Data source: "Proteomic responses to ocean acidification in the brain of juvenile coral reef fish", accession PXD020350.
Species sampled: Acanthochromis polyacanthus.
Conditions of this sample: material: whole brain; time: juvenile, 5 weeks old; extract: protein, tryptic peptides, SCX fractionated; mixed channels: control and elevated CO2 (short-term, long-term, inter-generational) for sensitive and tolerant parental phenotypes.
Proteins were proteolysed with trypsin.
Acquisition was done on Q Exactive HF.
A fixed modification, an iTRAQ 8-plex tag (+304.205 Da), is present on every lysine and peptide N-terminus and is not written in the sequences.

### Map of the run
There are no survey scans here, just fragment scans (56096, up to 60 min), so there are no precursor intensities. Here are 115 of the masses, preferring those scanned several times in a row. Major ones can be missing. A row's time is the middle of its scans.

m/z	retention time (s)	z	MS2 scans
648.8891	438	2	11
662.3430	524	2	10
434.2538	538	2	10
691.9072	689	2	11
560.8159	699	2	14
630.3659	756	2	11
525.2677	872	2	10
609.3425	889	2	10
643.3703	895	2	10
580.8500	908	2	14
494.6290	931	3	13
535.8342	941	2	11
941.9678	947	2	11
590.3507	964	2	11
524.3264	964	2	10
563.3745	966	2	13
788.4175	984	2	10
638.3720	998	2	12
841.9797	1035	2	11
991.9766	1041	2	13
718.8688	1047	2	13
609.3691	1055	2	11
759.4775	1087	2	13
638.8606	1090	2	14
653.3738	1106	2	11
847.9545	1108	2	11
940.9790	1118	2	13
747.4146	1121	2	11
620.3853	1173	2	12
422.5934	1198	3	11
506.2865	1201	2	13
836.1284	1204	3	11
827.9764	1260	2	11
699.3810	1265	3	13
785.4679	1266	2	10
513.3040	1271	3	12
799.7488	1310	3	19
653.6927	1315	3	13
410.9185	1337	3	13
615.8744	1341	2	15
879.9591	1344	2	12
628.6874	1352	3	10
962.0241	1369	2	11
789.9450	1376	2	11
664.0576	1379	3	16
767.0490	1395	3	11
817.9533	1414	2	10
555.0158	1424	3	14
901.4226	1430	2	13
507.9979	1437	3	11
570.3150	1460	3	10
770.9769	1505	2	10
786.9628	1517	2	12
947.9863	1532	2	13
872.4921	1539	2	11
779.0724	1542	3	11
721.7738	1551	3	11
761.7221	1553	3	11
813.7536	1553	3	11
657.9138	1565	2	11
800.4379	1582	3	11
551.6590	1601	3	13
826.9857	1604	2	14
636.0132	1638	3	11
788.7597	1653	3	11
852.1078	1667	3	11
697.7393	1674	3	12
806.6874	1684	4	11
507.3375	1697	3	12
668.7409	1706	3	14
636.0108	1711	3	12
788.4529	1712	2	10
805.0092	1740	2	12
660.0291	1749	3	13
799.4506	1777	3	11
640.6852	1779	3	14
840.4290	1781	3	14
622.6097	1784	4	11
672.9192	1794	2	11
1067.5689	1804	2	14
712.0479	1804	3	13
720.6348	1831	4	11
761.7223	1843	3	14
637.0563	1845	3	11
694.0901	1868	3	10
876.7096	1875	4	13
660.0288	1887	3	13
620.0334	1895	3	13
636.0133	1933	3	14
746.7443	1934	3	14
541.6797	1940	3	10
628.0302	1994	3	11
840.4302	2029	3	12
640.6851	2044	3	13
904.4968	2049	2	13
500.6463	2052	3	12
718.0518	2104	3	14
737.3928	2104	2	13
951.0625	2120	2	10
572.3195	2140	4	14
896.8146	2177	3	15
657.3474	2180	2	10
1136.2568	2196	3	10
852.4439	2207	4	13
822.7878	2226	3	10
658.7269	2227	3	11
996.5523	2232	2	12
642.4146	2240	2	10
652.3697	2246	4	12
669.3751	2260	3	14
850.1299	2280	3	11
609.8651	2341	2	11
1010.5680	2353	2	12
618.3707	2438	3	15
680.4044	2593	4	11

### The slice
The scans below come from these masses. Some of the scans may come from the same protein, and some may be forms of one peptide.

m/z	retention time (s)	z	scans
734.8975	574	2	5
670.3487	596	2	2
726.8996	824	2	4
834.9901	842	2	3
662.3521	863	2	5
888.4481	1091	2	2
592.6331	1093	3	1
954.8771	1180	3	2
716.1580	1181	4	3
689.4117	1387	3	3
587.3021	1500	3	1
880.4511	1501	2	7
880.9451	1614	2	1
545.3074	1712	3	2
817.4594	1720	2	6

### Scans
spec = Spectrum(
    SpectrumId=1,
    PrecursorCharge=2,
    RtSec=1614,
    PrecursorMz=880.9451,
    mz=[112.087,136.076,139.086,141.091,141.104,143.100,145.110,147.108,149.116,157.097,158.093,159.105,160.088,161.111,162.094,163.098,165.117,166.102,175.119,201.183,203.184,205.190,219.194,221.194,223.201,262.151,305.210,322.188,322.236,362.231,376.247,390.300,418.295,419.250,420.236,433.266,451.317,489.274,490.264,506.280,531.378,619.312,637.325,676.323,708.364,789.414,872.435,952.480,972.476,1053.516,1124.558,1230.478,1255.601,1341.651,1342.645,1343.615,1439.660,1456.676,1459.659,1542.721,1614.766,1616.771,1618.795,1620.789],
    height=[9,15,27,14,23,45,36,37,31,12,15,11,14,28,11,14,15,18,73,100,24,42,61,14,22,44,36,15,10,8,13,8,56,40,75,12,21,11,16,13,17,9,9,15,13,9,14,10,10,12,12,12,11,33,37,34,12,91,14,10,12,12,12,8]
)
Fragment assignments: 175.12: y1, 262.15: y2, 419.25: b1, 1342.65: y12, 305.21: tag ion, 490.26: y4, 136.08: Imm-Y, 158.09: y1-NH3, 676.32: y6, 872.44: precursor-NH3(2+), 708.36: b4, 506.28: b2, 1124.56: y10, 1053.52: y9, 1255.60: y11, 952.48: y8, 972.48: b6, 112.09: Imm-R-NH3, 619.31: y5, 789.41: y7, 637.33: b3
Match: NSMATYLGEVQ[Deamidated]SR
Confidence in the match: 98%
Could also be: nothing close

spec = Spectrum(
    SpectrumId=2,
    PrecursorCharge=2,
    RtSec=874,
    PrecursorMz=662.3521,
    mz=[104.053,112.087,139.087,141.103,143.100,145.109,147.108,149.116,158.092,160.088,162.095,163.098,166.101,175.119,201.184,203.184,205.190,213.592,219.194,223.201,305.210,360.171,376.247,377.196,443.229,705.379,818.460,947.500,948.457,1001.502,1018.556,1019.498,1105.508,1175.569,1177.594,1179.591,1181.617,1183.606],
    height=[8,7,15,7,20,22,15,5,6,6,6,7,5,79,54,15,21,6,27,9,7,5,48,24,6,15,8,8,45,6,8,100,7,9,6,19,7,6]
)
Fragment assignments: 175.12: y1, 376.25: b1, 948.46: y8, 377.20: y3, 705.38: b4, 104.05: Imm-M, 818.46: b5, 947.50: b6, 1018.56: b7, 305.21: tag ion, 112.09: Imm-R-NH3, 158.09: y1-NH3, 1001.50: b7-NH3, 360.17: y3-NH3
Match: ASQNLEAMR
Confidence in the match: 99%
Could also be: nothing close

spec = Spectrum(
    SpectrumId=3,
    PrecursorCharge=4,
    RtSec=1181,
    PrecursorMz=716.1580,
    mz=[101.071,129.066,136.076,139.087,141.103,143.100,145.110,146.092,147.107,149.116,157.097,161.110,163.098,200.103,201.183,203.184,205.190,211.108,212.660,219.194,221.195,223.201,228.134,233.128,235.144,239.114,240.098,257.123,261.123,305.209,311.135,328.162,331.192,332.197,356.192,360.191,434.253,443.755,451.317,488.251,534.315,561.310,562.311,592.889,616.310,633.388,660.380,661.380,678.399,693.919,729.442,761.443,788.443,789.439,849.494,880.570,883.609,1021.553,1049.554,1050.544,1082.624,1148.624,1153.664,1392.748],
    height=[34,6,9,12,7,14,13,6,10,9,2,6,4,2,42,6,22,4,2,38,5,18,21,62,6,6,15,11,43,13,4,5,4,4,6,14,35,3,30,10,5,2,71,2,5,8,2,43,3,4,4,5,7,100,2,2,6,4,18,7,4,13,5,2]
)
Fragment assignments: 789.44: b4, 562.31: b2, 661.38: b3, 434.25: b1, 101.07: Imm-Q, 451.32: y1, 1049.55: b6, 360.19: PYV internal, 305.21: tag ion, 1148.62: b7, 488.25: VQPY internal, 136.08: Imm-Y, 633.39: a3, 883.61: y2, 356.19: QVQ internal, 761.44: a4, 534.32: a2, 328.16: QQA internal, 616.31: PYVQQ internal, 729.44: y8(2+), 1021.55: a6, 693.92: y7(2+), 592.89: y5(2+)
Match: EQVQPYVQQASDTTVKK
Confidence in the match: 99%
Could also be: nothing close

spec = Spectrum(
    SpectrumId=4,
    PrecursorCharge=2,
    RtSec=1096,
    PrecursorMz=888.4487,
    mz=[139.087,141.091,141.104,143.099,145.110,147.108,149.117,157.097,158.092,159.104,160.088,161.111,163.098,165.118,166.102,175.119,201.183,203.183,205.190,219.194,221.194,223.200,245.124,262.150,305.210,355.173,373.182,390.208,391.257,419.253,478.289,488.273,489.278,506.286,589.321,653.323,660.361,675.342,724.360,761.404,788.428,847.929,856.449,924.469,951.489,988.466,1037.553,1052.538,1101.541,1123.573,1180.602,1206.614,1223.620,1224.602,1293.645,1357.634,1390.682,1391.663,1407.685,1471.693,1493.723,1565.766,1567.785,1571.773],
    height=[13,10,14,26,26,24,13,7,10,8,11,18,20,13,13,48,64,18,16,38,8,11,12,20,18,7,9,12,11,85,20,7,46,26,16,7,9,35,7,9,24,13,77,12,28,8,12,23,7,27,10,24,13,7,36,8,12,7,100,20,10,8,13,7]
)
Relative to scan 1, the neutral mass is about 15.01 Da heavier. The peaks in common include that scan's b1, b2, y1 and y2. Shifted by that mass: that scan's y12 to 1357.63.
Fragment assignments: 419.25: b1, 856.45: precursor-CH4SO(2+), 175.12: y1, 489.28: y4, 1293.65: y12-CH4SO, 675.34: y6, 951.49: y8, 1123.57: y10, 506.29: b2, 1206.61: y11-CH4SO, 788.43: y7, 1052.54: y9, 478.29: a2, 262.15: y2, 305.21: tag ion, 589.32: b3-CH4SO, 1223.62: b9-CH4SO, 924.47: b6-CH4SO, 390.21: y3, 1037.55: b7-CH4SO, 245.12: y2-NH3, 391.26: a1, 158.09: y1-NH3, 660.36: b4-CH4SO, 761.40: b5-CH4SO, 373.18: y3-NH3, 988.47: b6, 1357.63: y12, 488.27: b2-H2O, 653.32: b3, 724.36: b4
Match: NSM[Oxidation]ATYLGEVQSR
Confidence in the match: 99%
Could also be: nothing close

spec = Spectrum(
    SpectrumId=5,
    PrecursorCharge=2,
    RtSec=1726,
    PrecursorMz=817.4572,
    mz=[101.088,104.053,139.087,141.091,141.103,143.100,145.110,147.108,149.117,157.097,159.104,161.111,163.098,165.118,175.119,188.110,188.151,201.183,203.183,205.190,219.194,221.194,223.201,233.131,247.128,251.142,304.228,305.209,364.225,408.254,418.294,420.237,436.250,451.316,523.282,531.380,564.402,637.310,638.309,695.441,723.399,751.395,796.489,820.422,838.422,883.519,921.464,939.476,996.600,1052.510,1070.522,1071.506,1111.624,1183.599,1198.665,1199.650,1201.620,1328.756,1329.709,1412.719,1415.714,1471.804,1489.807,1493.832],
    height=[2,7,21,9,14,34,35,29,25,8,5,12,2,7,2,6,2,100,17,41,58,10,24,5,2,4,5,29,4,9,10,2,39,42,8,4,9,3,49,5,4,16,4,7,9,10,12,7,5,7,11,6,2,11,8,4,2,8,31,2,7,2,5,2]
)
Fragment assignments: 638.31: b3, 451.32: y1, 436.25: b1, 305.21: tag ion, 751.40: b4, 921.46: b6-H2O, 1070.52: b7, 1183.60: b8, 883.52: y5, 564.40: y2, 838.42: b5, 408.25: a1, 1198.67: y8, 523.28: b2, 939.48: b6, 1052.51: b7-H2O, 104.05: Imm-M, 820.42: b5-H2O, 695.44: y3, 996.60: y6, 723.40: a4, 796.49: y4, 1111.62: y7
Match: MSDISTMLK
Confidence in the match: 99%
Could also be: nothing close

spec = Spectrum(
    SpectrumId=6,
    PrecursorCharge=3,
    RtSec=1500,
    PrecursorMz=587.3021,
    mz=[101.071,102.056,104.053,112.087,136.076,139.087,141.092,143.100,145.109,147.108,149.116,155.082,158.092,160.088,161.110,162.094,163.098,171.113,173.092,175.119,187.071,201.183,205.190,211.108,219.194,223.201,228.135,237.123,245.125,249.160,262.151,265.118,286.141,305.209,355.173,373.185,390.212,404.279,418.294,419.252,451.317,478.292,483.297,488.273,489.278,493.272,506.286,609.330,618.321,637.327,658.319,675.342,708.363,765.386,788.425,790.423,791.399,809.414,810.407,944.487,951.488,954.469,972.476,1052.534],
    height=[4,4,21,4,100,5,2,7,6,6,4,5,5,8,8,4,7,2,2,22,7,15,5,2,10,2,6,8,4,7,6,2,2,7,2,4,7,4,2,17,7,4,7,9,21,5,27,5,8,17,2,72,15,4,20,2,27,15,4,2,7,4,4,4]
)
Compared with scan 1, the neutral mass is about 0.99 Da lighter. The peaks in common include scan 1's b1, b2, b3, b4, b6, y1 and y2. Moved by the same mass: scan 1's y4 to 489.28, y5 to 618.32, y6 to 675.34, y7 to 788.43, y8 to 951.49.
Fragment assignments: 136.08: Imm-Y, 675.34: y6, 791.40: b5-H2O, 506.29: b2, 175.12: y1, 489.28: y4, 104.05: Imm-M, 788.43: y7, 419.25: b1, 637.33: b3, 708.36: b4, 809.41: b5, 488.27: b2-H2O, 618.32: y5, 237.12: TY-CO internal, 390.21: y3, 187.07: GE internal, 951.49: y8, 262.15: y2, 228.14: VQ internal, 158.09: y1-NH3, 609.33: a3, 155.08: AT-H2O internal, 101.07: Imm-Q, 112.09: Imm-R-NH3, 954.47: b6-H2O, 373.19: y3-NH3, 102.06: Imm-E, 1052.53: y9, 478.29: a2, 972.48: b6, 245.13: y2-NH3, 173.09: AT internal, 658.32: y6-NH3, 265.12: TY internal, 171.11: LG internal, 286.14: GEV internal
Match: NSMATYLGEVQSR
Confidence in the match: 99%
Could also be: nothing close

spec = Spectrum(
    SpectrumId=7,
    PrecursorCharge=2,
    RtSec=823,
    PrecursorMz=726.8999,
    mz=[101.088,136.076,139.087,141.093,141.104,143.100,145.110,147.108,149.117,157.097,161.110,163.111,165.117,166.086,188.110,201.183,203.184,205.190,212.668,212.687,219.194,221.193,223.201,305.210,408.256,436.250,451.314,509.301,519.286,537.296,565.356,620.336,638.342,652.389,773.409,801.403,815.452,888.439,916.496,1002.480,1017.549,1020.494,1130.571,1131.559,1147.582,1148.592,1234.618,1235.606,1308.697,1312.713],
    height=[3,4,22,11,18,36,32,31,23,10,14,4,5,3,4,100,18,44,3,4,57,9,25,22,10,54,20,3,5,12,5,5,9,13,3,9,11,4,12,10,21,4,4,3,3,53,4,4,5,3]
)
Fragment assignments: 436.25: b1, 305.21: tag ion, 1017.55: y6, 451.31: y1, 652.39: y3, 537.30: b2, 916.50: y5, 815.45: y4, 1002.48: b6, 408.26: a1, 638.34: b3, 801.40: b4, 519.29: b2-H2O, 620.34: b3-H2O, 565.36: y2, 136.08: Imm-Y, 888.44: b5, 773.41: a4, 509.30: a2
Match: MTTYSNK
Confidence in the match: 99%
Could also be: nothing close

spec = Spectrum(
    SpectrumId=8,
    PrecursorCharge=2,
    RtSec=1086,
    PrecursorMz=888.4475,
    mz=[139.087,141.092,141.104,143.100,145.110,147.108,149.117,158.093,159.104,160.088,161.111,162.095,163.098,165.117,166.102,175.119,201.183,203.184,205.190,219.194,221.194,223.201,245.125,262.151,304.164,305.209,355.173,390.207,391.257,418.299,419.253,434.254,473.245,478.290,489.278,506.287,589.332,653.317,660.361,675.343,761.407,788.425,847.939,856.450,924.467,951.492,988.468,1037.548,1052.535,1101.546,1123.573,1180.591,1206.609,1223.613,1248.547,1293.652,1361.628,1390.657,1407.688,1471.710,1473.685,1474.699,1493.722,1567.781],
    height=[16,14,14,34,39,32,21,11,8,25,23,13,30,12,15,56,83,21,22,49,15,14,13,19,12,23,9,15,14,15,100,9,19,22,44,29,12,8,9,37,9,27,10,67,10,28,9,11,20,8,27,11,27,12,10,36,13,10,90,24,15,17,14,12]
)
The same precursor as scan 4 and at about the same time. Shared peaks include that scan's y2, y3, y4, y6, y7, y8, y9 and y10.
Fragment assignments: 419.25: b1, 856.45: precursor-CH4SO(2+), 175.12: y1, 489.28: y4, 675.34: y6, 506.29: b2, 951.49: y8, 1123.57: y10, 788.43: y7, 1206.61: y11-CH4SO, 478.29: a2, 1052.54: y9, 262.15: y2, 390.21: y3, 391.26: a1, 245.13: y2-NH3, 1223.61: b9-CH4SO, 158.09: y1-NH3, 924.47: b6-CH4SO, 761.41: b5-CH4SO, 988.47: b6, 660.36: b4-CH4SO, 653.32: b3, 1101.55: b7
Match: NSM[Oxidation]ATYLGEVQSR
Confidence in the match: 99%
Could also be: nothing close

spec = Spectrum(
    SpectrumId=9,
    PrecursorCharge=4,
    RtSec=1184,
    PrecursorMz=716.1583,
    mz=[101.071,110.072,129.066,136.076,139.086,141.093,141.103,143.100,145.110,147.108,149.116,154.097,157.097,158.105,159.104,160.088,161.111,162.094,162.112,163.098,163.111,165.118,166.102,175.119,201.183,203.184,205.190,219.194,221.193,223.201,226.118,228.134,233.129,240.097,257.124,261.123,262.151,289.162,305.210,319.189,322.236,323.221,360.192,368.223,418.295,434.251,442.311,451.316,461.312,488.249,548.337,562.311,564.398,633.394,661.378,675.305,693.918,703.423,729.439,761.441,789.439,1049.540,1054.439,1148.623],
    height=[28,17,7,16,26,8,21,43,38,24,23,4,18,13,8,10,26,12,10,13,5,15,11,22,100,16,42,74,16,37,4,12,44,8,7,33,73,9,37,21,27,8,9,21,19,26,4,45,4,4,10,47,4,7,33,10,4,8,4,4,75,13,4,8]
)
Same precursor as scan 3 and at about the same time. The peaks in common include scan 3's b2, b3, b4, b6, b7, y1, y7(2+) and y8(2+).
Fragment assignments: 789.44: b4, 562.31: b2, 451.32: y1, 305.21: tag ion, 661.38: b3, 101.07: Imm-Q, 434.25: b1, 136.08: Imm-Y, 1049.54: b6, 360.19: PYV internal, 1148.62: b7, 633.39: a3, 693.92: y7(2+), 761.44: a4, 729.44: y8(2+), 442.31: y2(2+), 488.25: VQPY internal
Match: EQVQPYVQQASDTTVKK
Confidence in the match: 99%
Could also be: nothing close

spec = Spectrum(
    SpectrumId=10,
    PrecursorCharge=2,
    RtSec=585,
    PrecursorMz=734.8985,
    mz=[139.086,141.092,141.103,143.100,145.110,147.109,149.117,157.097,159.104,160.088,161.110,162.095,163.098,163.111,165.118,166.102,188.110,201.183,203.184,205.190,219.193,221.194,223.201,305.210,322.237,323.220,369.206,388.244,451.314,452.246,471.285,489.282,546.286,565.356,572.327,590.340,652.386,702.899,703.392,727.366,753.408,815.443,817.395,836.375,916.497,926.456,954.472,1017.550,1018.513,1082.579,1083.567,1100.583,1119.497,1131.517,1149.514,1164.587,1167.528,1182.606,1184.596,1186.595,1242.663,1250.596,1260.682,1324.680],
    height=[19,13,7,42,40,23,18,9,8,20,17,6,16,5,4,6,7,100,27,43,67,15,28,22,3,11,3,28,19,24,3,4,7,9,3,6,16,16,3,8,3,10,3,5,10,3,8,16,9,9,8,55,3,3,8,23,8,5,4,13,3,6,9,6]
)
Compared with scan 7, the neutral mass is about 16.00 Da heavier. Shared peaks include scan 7's y1, y2, y3, y4, y5 and y6. Shifted by that mass: that scan's b1 to 452.25, b4 to 817.40.
Fragment assignments: 452.25: b1, 305.21: tag ion, 451.31: y1, 702.90: precursor-CH4SO(2+), 652.39: y3, 1017.55: y6, 815.44: y4, 916.50: y5, 565.36: y2, 954.47: b6-CH4SO, 590.34: b3-CH4SO, 817.40: b4
Match: M[Oxidation]TTYSNK
Confidence in the match: 90%
Could also be: nothing close

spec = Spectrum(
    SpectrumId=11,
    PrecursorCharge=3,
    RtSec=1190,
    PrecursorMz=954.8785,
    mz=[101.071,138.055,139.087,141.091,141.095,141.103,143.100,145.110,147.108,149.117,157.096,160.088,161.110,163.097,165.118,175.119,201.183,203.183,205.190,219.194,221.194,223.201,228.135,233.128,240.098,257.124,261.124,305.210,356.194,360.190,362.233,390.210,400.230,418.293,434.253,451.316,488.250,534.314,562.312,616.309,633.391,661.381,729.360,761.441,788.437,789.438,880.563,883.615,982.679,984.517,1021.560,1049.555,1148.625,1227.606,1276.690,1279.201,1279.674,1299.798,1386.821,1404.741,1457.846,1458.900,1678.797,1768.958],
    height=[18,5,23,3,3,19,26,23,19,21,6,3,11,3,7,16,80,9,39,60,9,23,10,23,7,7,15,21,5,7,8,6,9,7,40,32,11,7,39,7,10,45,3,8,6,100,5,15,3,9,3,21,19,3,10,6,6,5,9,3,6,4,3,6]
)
Fragment assignments: 789.44: b4, 661.38: b3, 434.25: b1, 562.31: b2, 451.32: y1, 305.21: tag ion, 1049.56: b6, 1148.63: b7, 101.07: Imm-Q, 883.62: y2, 488.25: VQPY internal, 633.39: a3, 1276.69: b8, 1386.82: y7, 761.44: a4, 616.31: PYVQQ internal, 360.19: PYV internal, 534.31: a2, 356.19: QVQ internal, 1299.80: y6, 982.68: y3, 1021.56: a6, 1404.74: b9
Match: EQVQPYVQQASDTTVKK via the M+1 peak
Confidence in the match: 99%
Could also be: nothing close

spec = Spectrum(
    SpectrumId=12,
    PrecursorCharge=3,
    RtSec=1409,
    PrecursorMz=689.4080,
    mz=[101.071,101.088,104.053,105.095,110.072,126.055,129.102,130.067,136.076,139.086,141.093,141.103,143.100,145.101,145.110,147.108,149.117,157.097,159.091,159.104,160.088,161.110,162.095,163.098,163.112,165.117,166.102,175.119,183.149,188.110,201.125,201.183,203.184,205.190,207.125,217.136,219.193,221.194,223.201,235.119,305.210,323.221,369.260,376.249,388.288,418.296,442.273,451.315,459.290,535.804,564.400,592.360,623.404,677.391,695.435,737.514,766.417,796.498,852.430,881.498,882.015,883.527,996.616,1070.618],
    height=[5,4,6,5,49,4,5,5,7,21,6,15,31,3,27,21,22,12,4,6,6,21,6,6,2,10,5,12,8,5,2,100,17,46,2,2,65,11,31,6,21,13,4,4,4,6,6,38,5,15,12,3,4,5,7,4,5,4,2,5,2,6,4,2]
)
Against scan 5, the neutral mass is about 432.30 Da heavier. The peaks in common include scan 5's y1, y2, y3, y4, y5 and y6. Moved by the same mass: that scan's b3 to 1070.62 (b4 here).
Fragment assignments: 451.32: y1, 535.80: b4(2+), 564.40: y2, 695.44: y3, 442.27: y5(2+), 883.53: y5, 104.05: Imm-M, 677.39: b7-H2O(2+), 369.26: b1(2+), 796.50: y4, 996.62: y6, 737.51: b1, 592.36: b5(2+), 1070.62: b4
Match: KMSDISTMLK
Confidence in the match: 90%
Could also be: nothing close

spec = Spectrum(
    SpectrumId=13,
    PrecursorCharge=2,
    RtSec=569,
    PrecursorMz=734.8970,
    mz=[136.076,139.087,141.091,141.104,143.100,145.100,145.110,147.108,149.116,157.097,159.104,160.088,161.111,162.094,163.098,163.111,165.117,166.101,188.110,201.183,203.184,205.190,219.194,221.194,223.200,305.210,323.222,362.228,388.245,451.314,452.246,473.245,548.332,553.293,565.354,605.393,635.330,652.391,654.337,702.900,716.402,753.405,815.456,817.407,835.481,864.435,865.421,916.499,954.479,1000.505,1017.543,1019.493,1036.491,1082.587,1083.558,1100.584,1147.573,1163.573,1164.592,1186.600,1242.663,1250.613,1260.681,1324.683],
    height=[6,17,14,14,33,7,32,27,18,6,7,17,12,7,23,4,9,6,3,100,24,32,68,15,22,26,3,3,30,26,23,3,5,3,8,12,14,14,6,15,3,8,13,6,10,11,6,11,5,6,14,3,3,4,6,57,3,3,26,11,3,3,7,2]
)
Same precursor as scan 10 and at about the same time. Recurring here: that scan's b1, b4, y1, y2, y3, y4, y5 and y6.
Fragment assignments: 451.31: y1, 305.21: tag ion, 452.25: b1, 702.90: precursor-CH4SO(2+), 652.39: y3, 1017.54: y6, 815.46: y4, 916.50: y5, 565.35: y2, 753.41: b4-CH4SO, 654.34: b3, 817.41: b4, 136.08: Imm-Y, 954.48: b6-CH4SO, 548.33: y2-NH3, 553.29: b2
Match: M[Oxidation]TTYSNK
Confidence in the match: 90%
Could also be: nothing close

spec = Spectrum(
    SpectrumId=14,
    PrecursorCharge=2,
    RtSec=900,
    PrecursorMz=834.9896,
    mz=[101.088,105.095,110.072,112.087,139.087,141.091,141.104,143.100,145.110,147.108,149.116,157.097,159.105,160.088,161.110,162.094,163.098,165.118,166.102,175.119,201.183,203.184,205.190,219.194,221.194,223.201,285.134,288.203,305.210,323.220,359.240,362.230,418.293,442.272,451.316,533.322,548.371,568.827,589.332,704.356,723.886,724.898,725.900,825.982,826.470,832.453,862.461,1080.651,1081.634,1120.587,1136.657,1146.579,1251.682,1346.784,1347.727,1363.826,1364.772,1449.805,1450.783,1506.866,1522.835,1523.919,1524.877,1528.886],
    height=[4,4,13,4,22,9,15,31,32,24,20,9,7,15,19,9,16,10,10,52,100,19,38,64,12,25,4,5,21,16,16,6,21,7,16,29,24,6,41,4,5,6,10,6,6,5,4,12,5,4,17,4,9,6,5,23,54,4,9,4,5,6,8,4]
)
Fragment assignments: 175.12: y1, 589.33: y5, 533.32: b2, 305.21: tag ion, 418.29: b1, 1136.66: y7, 359.24: y3, 1080.65: b4, 1251.68: y8, 568.83: y7(2+), 826.47: precursor-NH3(2+), 825.98: precursor-H2O(2+), 288.20: y2, 112.09: Imm-R-NH3, 704.36: y6
Match: LDKDTEAIR
Confidence in the match: 99%
Could also be: nothing close

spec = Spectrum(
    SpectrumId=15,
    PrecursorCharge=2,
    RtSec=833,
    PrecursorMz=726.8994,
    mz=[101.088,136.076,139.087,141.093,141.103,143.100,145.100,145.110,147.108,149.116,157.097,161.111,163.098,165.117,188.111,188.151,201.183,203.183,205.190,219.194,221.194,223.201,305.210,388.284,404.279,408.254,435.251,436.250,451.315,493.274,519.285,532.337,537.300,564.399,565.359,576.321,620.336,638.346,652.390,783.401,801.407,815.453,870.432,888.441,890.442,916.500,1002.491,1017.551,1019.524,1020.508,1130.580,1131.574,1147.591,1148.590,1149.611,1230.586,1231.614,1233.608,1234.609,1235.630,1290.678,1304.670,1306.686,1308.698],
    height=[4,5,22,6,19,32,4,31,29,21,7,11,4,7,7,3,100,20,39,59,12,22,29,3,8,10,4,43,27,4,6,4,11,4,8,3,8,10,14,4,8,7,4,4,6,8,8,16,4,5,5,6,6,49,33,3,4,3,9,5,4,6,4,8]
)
Same precursor as scan 7 and at about the same time. Shared peaks include scan 7's b5, b6, y1, y2, y3, y4, y5 and y6.
Fragment assignments: 436.25: b1, 305.21: tag ion, 451.32: y1, 1017.55: y6, 652.39: y3, 537.30: b2, 638.35: b3, 408.25: a1, 565.36: y2, 801.41: b4, 916.50: y5, 1002.49: b6, 620.34: b3-H2O, 815.45: y4, 519.29: b2-H2O, 136.08: Imm-Y, 783.40: b4-H2O, 888.44: b5, 870.43: b5-H2O
Match: MTTYSNK
Confidence in the match: 99%
Could also be: nothing close

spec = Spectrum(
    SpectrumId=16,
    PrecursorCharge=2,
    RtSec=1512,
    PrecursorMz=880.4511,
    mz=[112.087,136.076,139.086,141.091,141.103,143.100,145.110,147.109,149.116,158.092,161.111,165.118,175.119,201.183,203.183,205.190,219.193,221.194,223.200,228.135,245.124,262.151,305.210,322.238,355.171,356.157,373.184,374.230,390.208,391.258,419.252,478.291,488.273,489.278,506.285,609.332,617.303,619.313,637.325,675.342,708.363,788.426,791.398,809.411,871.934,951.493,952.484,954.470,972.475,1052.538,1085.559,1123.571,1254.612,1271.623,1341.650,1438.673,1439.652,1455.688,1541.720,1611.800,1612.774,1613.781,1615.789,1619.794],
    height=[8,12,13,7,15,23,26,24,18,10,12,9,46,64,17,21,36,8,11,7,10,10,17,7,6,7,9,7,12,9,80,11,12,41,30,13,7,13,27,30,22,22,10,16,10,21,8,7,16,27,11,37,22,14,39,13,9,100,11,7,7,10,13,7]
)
The same neutral mass as scan 6, in a different charge state and at about the same time. Shared peaks include that scan's y1, y2, y3, y4, y6, y7, y8 and y9.
Fragment assignments: 419.25: b1, 175.12: y1, 489.28: y4, 1341.65: y12, 1123.57: y10, 675.34: y6, 506.29: b2, 1052.54: y9, 637.33: b3, 1254.61: y11, 708.36: b4, 788.43: y7, 951.49: y8, 305.21: tag ion, 809.41: b5, 972.48: b6, 1271.62: b9, 609.33: a3, 619.31: b3-H2O, 488.27: b2-H2O, 136.08: Imm-Y, 390.21: y3, 1085.56: b7, 478.29: a2, 262.15: y2, 245.12: y2-NH3, 791.40: b5-H2O, 871.93: precursor-NH3(2+), 158.09: y1-NH3, 373.18: y3-NH3, 391.26: a1, 112.09: Imm-R-NH3, 954.47: b6-H2O, 228.14: VQ internal
Match: NSMATYLGEVQSR
Confidence in the match: 99%
Could also be: nothing close

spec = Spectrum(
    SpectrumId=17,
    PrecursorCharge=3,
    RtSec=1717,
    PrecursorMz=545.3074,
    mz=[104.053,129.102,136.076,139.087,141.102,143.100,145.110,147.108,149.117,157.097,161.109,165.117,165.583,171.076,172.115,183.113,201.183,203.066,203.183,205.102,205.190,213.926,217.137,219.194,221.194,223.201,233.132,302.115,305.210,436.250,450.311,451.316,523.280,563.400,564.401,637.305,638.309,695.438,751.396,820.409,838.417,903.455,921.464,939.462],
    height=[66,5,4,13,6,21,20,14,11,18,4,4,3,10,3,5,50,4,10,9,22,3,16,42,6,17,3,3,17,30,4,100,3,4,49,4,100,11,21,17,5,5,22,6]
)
Same neutral mass as scan 5, in a different charge state and at about the same time. Shared peaks include that scan's b2, b3, b4, b5, b6, y1, y2 and y3.
Fragment assignments: 451.32: y1, 638.31: b3, 104.05: Imm-M, 564.40: y2, 436.25: b1, 921.46: b6-H2O, 751.40: b4, 305.21: tag ion, 820.41: b5-H2O, 695.44: y3, 939.46: b6, 838.42: b5, 203.07: SD internal, 523.28: b2
Match: MSDISTMLK
Confidence in the match: 99%
Could also be: nothing close

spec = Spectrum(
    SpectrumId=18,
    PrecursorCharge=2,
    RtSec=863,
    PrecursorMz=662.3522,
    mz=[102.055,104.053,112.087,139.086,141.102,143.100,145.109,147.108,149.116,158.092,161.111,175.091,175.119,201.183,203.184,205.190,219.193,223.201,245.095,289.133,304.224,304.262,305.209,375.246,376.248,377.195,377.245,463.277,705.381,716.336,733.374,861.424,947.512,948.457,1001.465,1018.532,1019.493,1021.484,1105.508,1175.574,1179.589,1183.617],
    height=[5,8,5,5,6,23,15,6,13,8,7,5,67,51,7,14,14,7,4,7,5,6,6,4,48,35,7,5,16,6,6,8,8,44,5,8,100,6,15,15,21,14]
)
Same precursor as scan 2 and at about the same time. Recurring here: scan 2's b1, b4, b6, b7, y1, y3 and y8.
Fragment assignments: 175.12: y1, 376.25: b1, 948.46: y8, 377.20: y3, 705.38: b4, 947.51: b6, 104.05: Imm-M, 158.09: y1-NH3, 861.42: y7, 1018.53: b7, 289.13: y2-NH3, 716.34: y6-NH3, 733.37: y6, 112.09: Imm-R-NH3, 463.28: b2, 102.06: Imm-E
Match: ASQNLEAMR
Confidence in the match: 99%
Could also be: nothing close

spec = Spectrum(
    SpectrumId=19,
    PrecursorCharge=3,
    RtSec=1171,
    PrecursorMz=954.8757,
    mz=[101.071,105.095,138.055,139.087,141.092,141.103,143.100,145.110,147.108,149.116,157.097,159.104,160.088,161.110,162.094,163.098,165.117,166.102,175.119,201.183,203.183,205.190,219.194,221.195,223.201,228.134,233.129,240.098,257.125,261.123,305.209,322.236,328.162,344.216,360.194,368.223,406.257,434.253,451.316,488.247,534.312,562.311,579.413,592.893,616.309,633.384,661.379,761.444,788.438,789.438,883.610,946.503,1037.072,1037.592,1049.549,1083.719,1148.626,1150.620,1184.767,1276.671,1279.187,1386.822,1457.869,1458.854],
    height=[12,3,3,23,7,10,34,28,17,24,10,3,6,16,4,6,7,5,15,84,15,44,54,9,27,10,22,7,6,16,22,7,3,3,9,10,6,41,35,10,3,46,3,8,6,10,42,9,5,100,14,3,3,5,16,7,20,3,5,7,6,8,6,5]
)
Fragment assignments: 789.44: b4, 562.31: b2, 661.38: b3, 434.25: b1, 451.32: y1, 305.21: tag ion, 1148.63: b7, 1049.55: b6, 883.61: y2, 101.07: Imm-Q, 488.25: VQPY internal, 633.38: a3, 761.44: a4, 1386.82: y7, 592.89: y5(2+), 1276.67: b8, 1083.72: y4, 616.31: PYVQQ internal, 406.26: a1, 1457.87: y8, 1184.77: y5, 1037.07: y13(2+), 534.31: a2, 328.16: QQA internal
Match: EQVQPYVQQASDTTVKK via the M+1 peak
Confidence in the match: 98%
Could also be: nothing close

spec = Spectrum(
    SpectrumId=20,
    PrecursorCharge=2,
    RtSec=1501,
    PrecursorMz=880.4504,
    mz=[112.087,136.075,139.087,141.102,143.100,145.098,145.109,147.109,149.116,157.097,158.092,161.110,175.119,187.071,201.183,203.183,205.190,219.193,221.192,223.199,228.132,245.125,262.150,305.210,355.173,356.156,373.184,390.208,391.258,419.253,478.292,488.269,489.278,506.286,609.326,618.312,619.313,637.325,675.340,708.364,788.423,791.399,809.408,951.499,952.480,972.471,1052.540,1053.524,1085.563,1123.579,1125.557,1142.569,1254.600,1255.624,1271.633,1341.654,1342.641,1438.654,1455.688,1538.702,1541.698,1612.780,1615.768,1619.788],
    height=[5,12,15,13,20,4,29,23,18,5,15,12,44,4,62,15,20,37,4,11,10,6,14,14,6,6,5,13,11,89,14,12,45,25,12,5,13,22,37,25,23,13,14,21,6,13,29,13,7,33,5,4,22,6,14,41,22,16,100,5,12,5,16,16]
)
The same precursor as scan 16 and at about the same time. Recurring here: scan 16's y4, y6, y7, y8, y9, y10, y11 and y12.
Fragment assignments: 419.25: b1, 489.28: y4, 175.12: y1, 1341.65: y12, 675.34: y6, 1123.58: y10, 1052.54: y9, 506.29: b2, 708.36: b4, 788.42: y7, 1254.60: y11, 637.33: b3, 951.50: y8, 158.09: y1-NH3, 478.29: a2, 809.41: b5, 262.15: y2, 1271.63: b9, 305.21: tag ion, 390.21: y3, 791.40: b5-H2O, 972.47: b6, 619.31: b3-H2O, 609.33: a3, 136.08: Imm-Y, 488.27: b2-H2O, 391.26: a1, 228.13: VQ internal, 1085.56: b7, 245.13: y2-NH3, 1125.56: b8-NH3, 373.18: y3-NH3, 112.09: Imm-R-NH3, 618.31: y5, 1142.57: b8, 187.07: GE internal
Match: NSMATYLGEVQSR
Confidence in the match: 99%
Could also be: nothing close

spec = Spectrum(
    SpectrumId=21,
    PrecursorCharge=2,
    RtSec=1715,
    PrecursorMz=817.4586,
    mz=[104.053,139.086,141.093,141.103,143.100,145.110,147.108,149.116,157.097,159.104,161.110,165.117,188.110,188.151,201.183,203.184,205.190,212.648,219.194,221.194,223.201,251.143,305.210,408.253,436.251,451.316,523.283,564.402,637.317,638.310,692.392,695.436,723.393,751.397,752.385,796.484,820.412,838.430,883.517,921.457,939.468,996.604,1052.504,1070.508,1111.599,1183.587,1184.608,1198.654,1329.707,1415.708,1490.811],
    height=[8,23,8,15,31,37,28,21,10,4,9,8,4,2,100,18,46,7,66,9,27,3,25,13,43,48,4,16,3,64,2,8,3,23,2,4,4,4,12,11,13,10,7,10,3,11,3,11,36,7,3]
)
Same neutral mass as scan 17, at another charge and at about the same time. Shared peaks include that scan's b2, b3, b4, b5, b6, y1, y2 and y3.
Fragment assignments: 638.31: b3, 451.32: y1, 436.25: b1, 305.21: tag ion, 751.40: b4, 564.40: y2, 408.25: a1, 939.47: b6, 883.52: y5, 1183.59: b8, 1198.65: y8, 921.46: b6-H2O, 996.60: y6, 1070.51: b7, 104.05: Imm-M, 695.44: y3, 1052.50: b7-H2O, 523.28: b2, 820.41: b5-H2O, 838.43: b5, 796.48: y4, 723.39: a4
Match: MSDISTMLK
Confidence in the match: 99%
Could also be: nothing close

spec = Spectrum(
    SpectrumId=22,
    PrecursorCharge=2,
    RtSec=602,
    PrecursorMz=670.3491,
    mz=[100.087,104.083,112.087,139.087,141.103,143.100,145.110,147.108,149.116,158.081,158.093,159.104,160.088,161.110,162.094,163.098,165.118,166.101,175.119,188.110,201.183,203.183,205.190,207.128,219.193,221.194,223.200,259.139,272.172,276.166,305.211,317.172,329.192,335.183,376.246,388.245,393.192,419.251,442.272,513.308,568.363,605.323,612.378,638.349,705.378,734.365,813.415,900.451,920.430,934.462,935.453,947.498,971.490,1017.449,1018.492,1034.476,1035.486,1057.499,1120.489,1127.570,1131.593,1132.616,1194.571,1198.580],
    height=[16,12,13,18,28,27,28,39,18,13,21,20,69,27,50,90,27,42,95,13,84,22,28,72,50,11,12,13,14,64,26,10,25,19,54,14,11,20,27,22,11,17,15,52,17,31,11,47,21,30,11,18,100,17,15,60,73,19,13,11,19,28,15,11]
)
Compared with scan 18, the neutral mass is about 15.99 Da heavier. The peaks in common include that scan's b1, b4, b6 and y1. Moved by the same mass: scan 18's y3 to 393.19.
Fragment assignments: 175.12: y1, 376.25: b1, 638.35: precursor-CH4SO(2+), 900.45: y8-CH4SO, 305.21: tag ion, 329.19: y3-CH4SO, 158.09: y1-NH3, 947.50: b6, 705.38: b4, 112.09: Imm-R-NH3, 813.42: y7-CH4SO, 393.19: y3
Match: ASQNLEAM[Oxidation]R
Confidence in the match: 90%
Could also be: nothing close

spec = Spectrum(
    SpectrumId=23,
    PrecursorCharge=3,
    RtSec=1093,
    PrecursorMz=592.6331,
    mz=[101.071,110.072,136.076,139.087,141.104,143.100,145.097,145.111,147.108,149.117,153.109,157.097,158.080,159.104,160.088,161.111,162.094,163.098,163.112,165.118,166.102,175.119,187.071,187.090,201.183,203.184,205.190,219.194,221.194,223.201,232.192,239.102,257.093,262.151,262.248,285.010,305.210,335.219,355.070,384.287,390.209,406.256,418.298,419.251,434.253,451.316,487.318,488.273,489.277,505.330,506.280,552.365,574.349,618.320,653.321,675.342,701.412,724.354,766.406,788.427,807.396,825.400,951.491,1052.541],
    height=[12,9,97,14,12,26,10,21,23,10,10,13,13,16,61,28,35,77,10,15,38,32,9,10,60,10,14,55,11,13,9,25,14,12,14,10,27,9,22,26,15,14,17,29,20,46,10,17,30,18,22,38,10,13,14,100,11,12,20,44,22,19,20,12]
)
The same neutral mass as scan 8, in a different charge state and at about the same time. The peaks in common include that scan's y1, y2, y3, y4, y6, y7, y8 and y9.
Fragment assignments: 675.34: y6, 136.08: Imm-Y, 788.43: y7, 175.12: y1, 489.28: y4, 419.25: b1, 305.21: tag ion, 506.28: b2, 807.40: b5-H2O, 951.49: y8, 825.40: b5, 488.27: b2-H2O, 390.21: y3, 653.32: b3, 618.32: y5, 101.07: Imm-Q, 724.35: b4, 262.15: y2, 1052.54: y9
Match: NSM[Oxidation]ATYLGEVQSR
Confidence in the match: 99%
Could also be: nothing close

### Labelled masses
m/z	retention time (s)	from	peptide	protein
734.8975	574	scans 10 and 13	M[Oxidation]TTYSNK	Apolipoprotein Eb (A0A3Q1F5C2)
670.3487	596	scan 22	ASQNLEAM[Oxidation]R	Apolipoprotein Eb (A0A3Q1F5C2)
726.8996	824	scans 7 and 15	MTTYSNK	Apolipoprotein Eb (A0A3Q1F5C2)
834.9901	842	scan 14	LDKDTEAIR	Apolipoprotein Eb (A0A3Q1F5C2)
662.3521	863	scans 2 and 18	ASQNLEAMR	Apolipoprotein Eb (A0A3Q1F5C2)
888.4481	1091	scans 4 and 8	NSM[Oxidation]ATYLGEVQSR	Apolipoprotein Eb (A0A3Q1F5C2)
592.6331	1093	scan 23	NSM[Oxidation]ATYLGEVQSR	Apolipoprotein Eb (A0A3Q1F5C2)
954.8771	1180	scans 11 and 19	EQVQPYVQQASDTTVKK via the M+1 peak	Apolipoprotein Eb (A0A3Q1F5C2)
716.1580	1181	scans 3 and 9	EQVQPYVQQASDTTVKK	Apolipoprotein Eb (A0A3Q1F5C2)
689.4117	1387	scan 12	KMSDISTMLK	Apolipoprotein Eb (A0A3Q1F5C2)
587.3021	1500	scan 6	NSMATYLGEVQSR	Apolipoprotein Eb (A0A3Q1F5C2)
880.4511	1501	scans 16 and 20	NSMATYLGEVQSR	Apolipoprotein Eb (A0A3Q1F5C2)
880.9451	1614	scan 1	NSMATYLGEVQ[Deamidated]SR	Apolipoprotein Eb (A0A3Q1F5C2)
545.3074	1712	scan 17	MSDISTMLK	Apolipoprotein Eb (A0A3Q1F5C2)
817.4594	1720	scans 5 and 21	MSDISTMLK	Apolipoprotein Eb (A0A3Q1F5C2)

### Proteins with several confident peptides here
- Scans 1, 2, 3, 4, 5, 6, 7, 8, 9, 10, 11, 12, 13, 14, 15, 16, 17, 18, 19, 20, 21, 22 and 23: 7 peptides of Apolipoprotein Eb (A0A3Q1F5C2). These scans cover residues 138-144 and 149-205 of its 268 residues.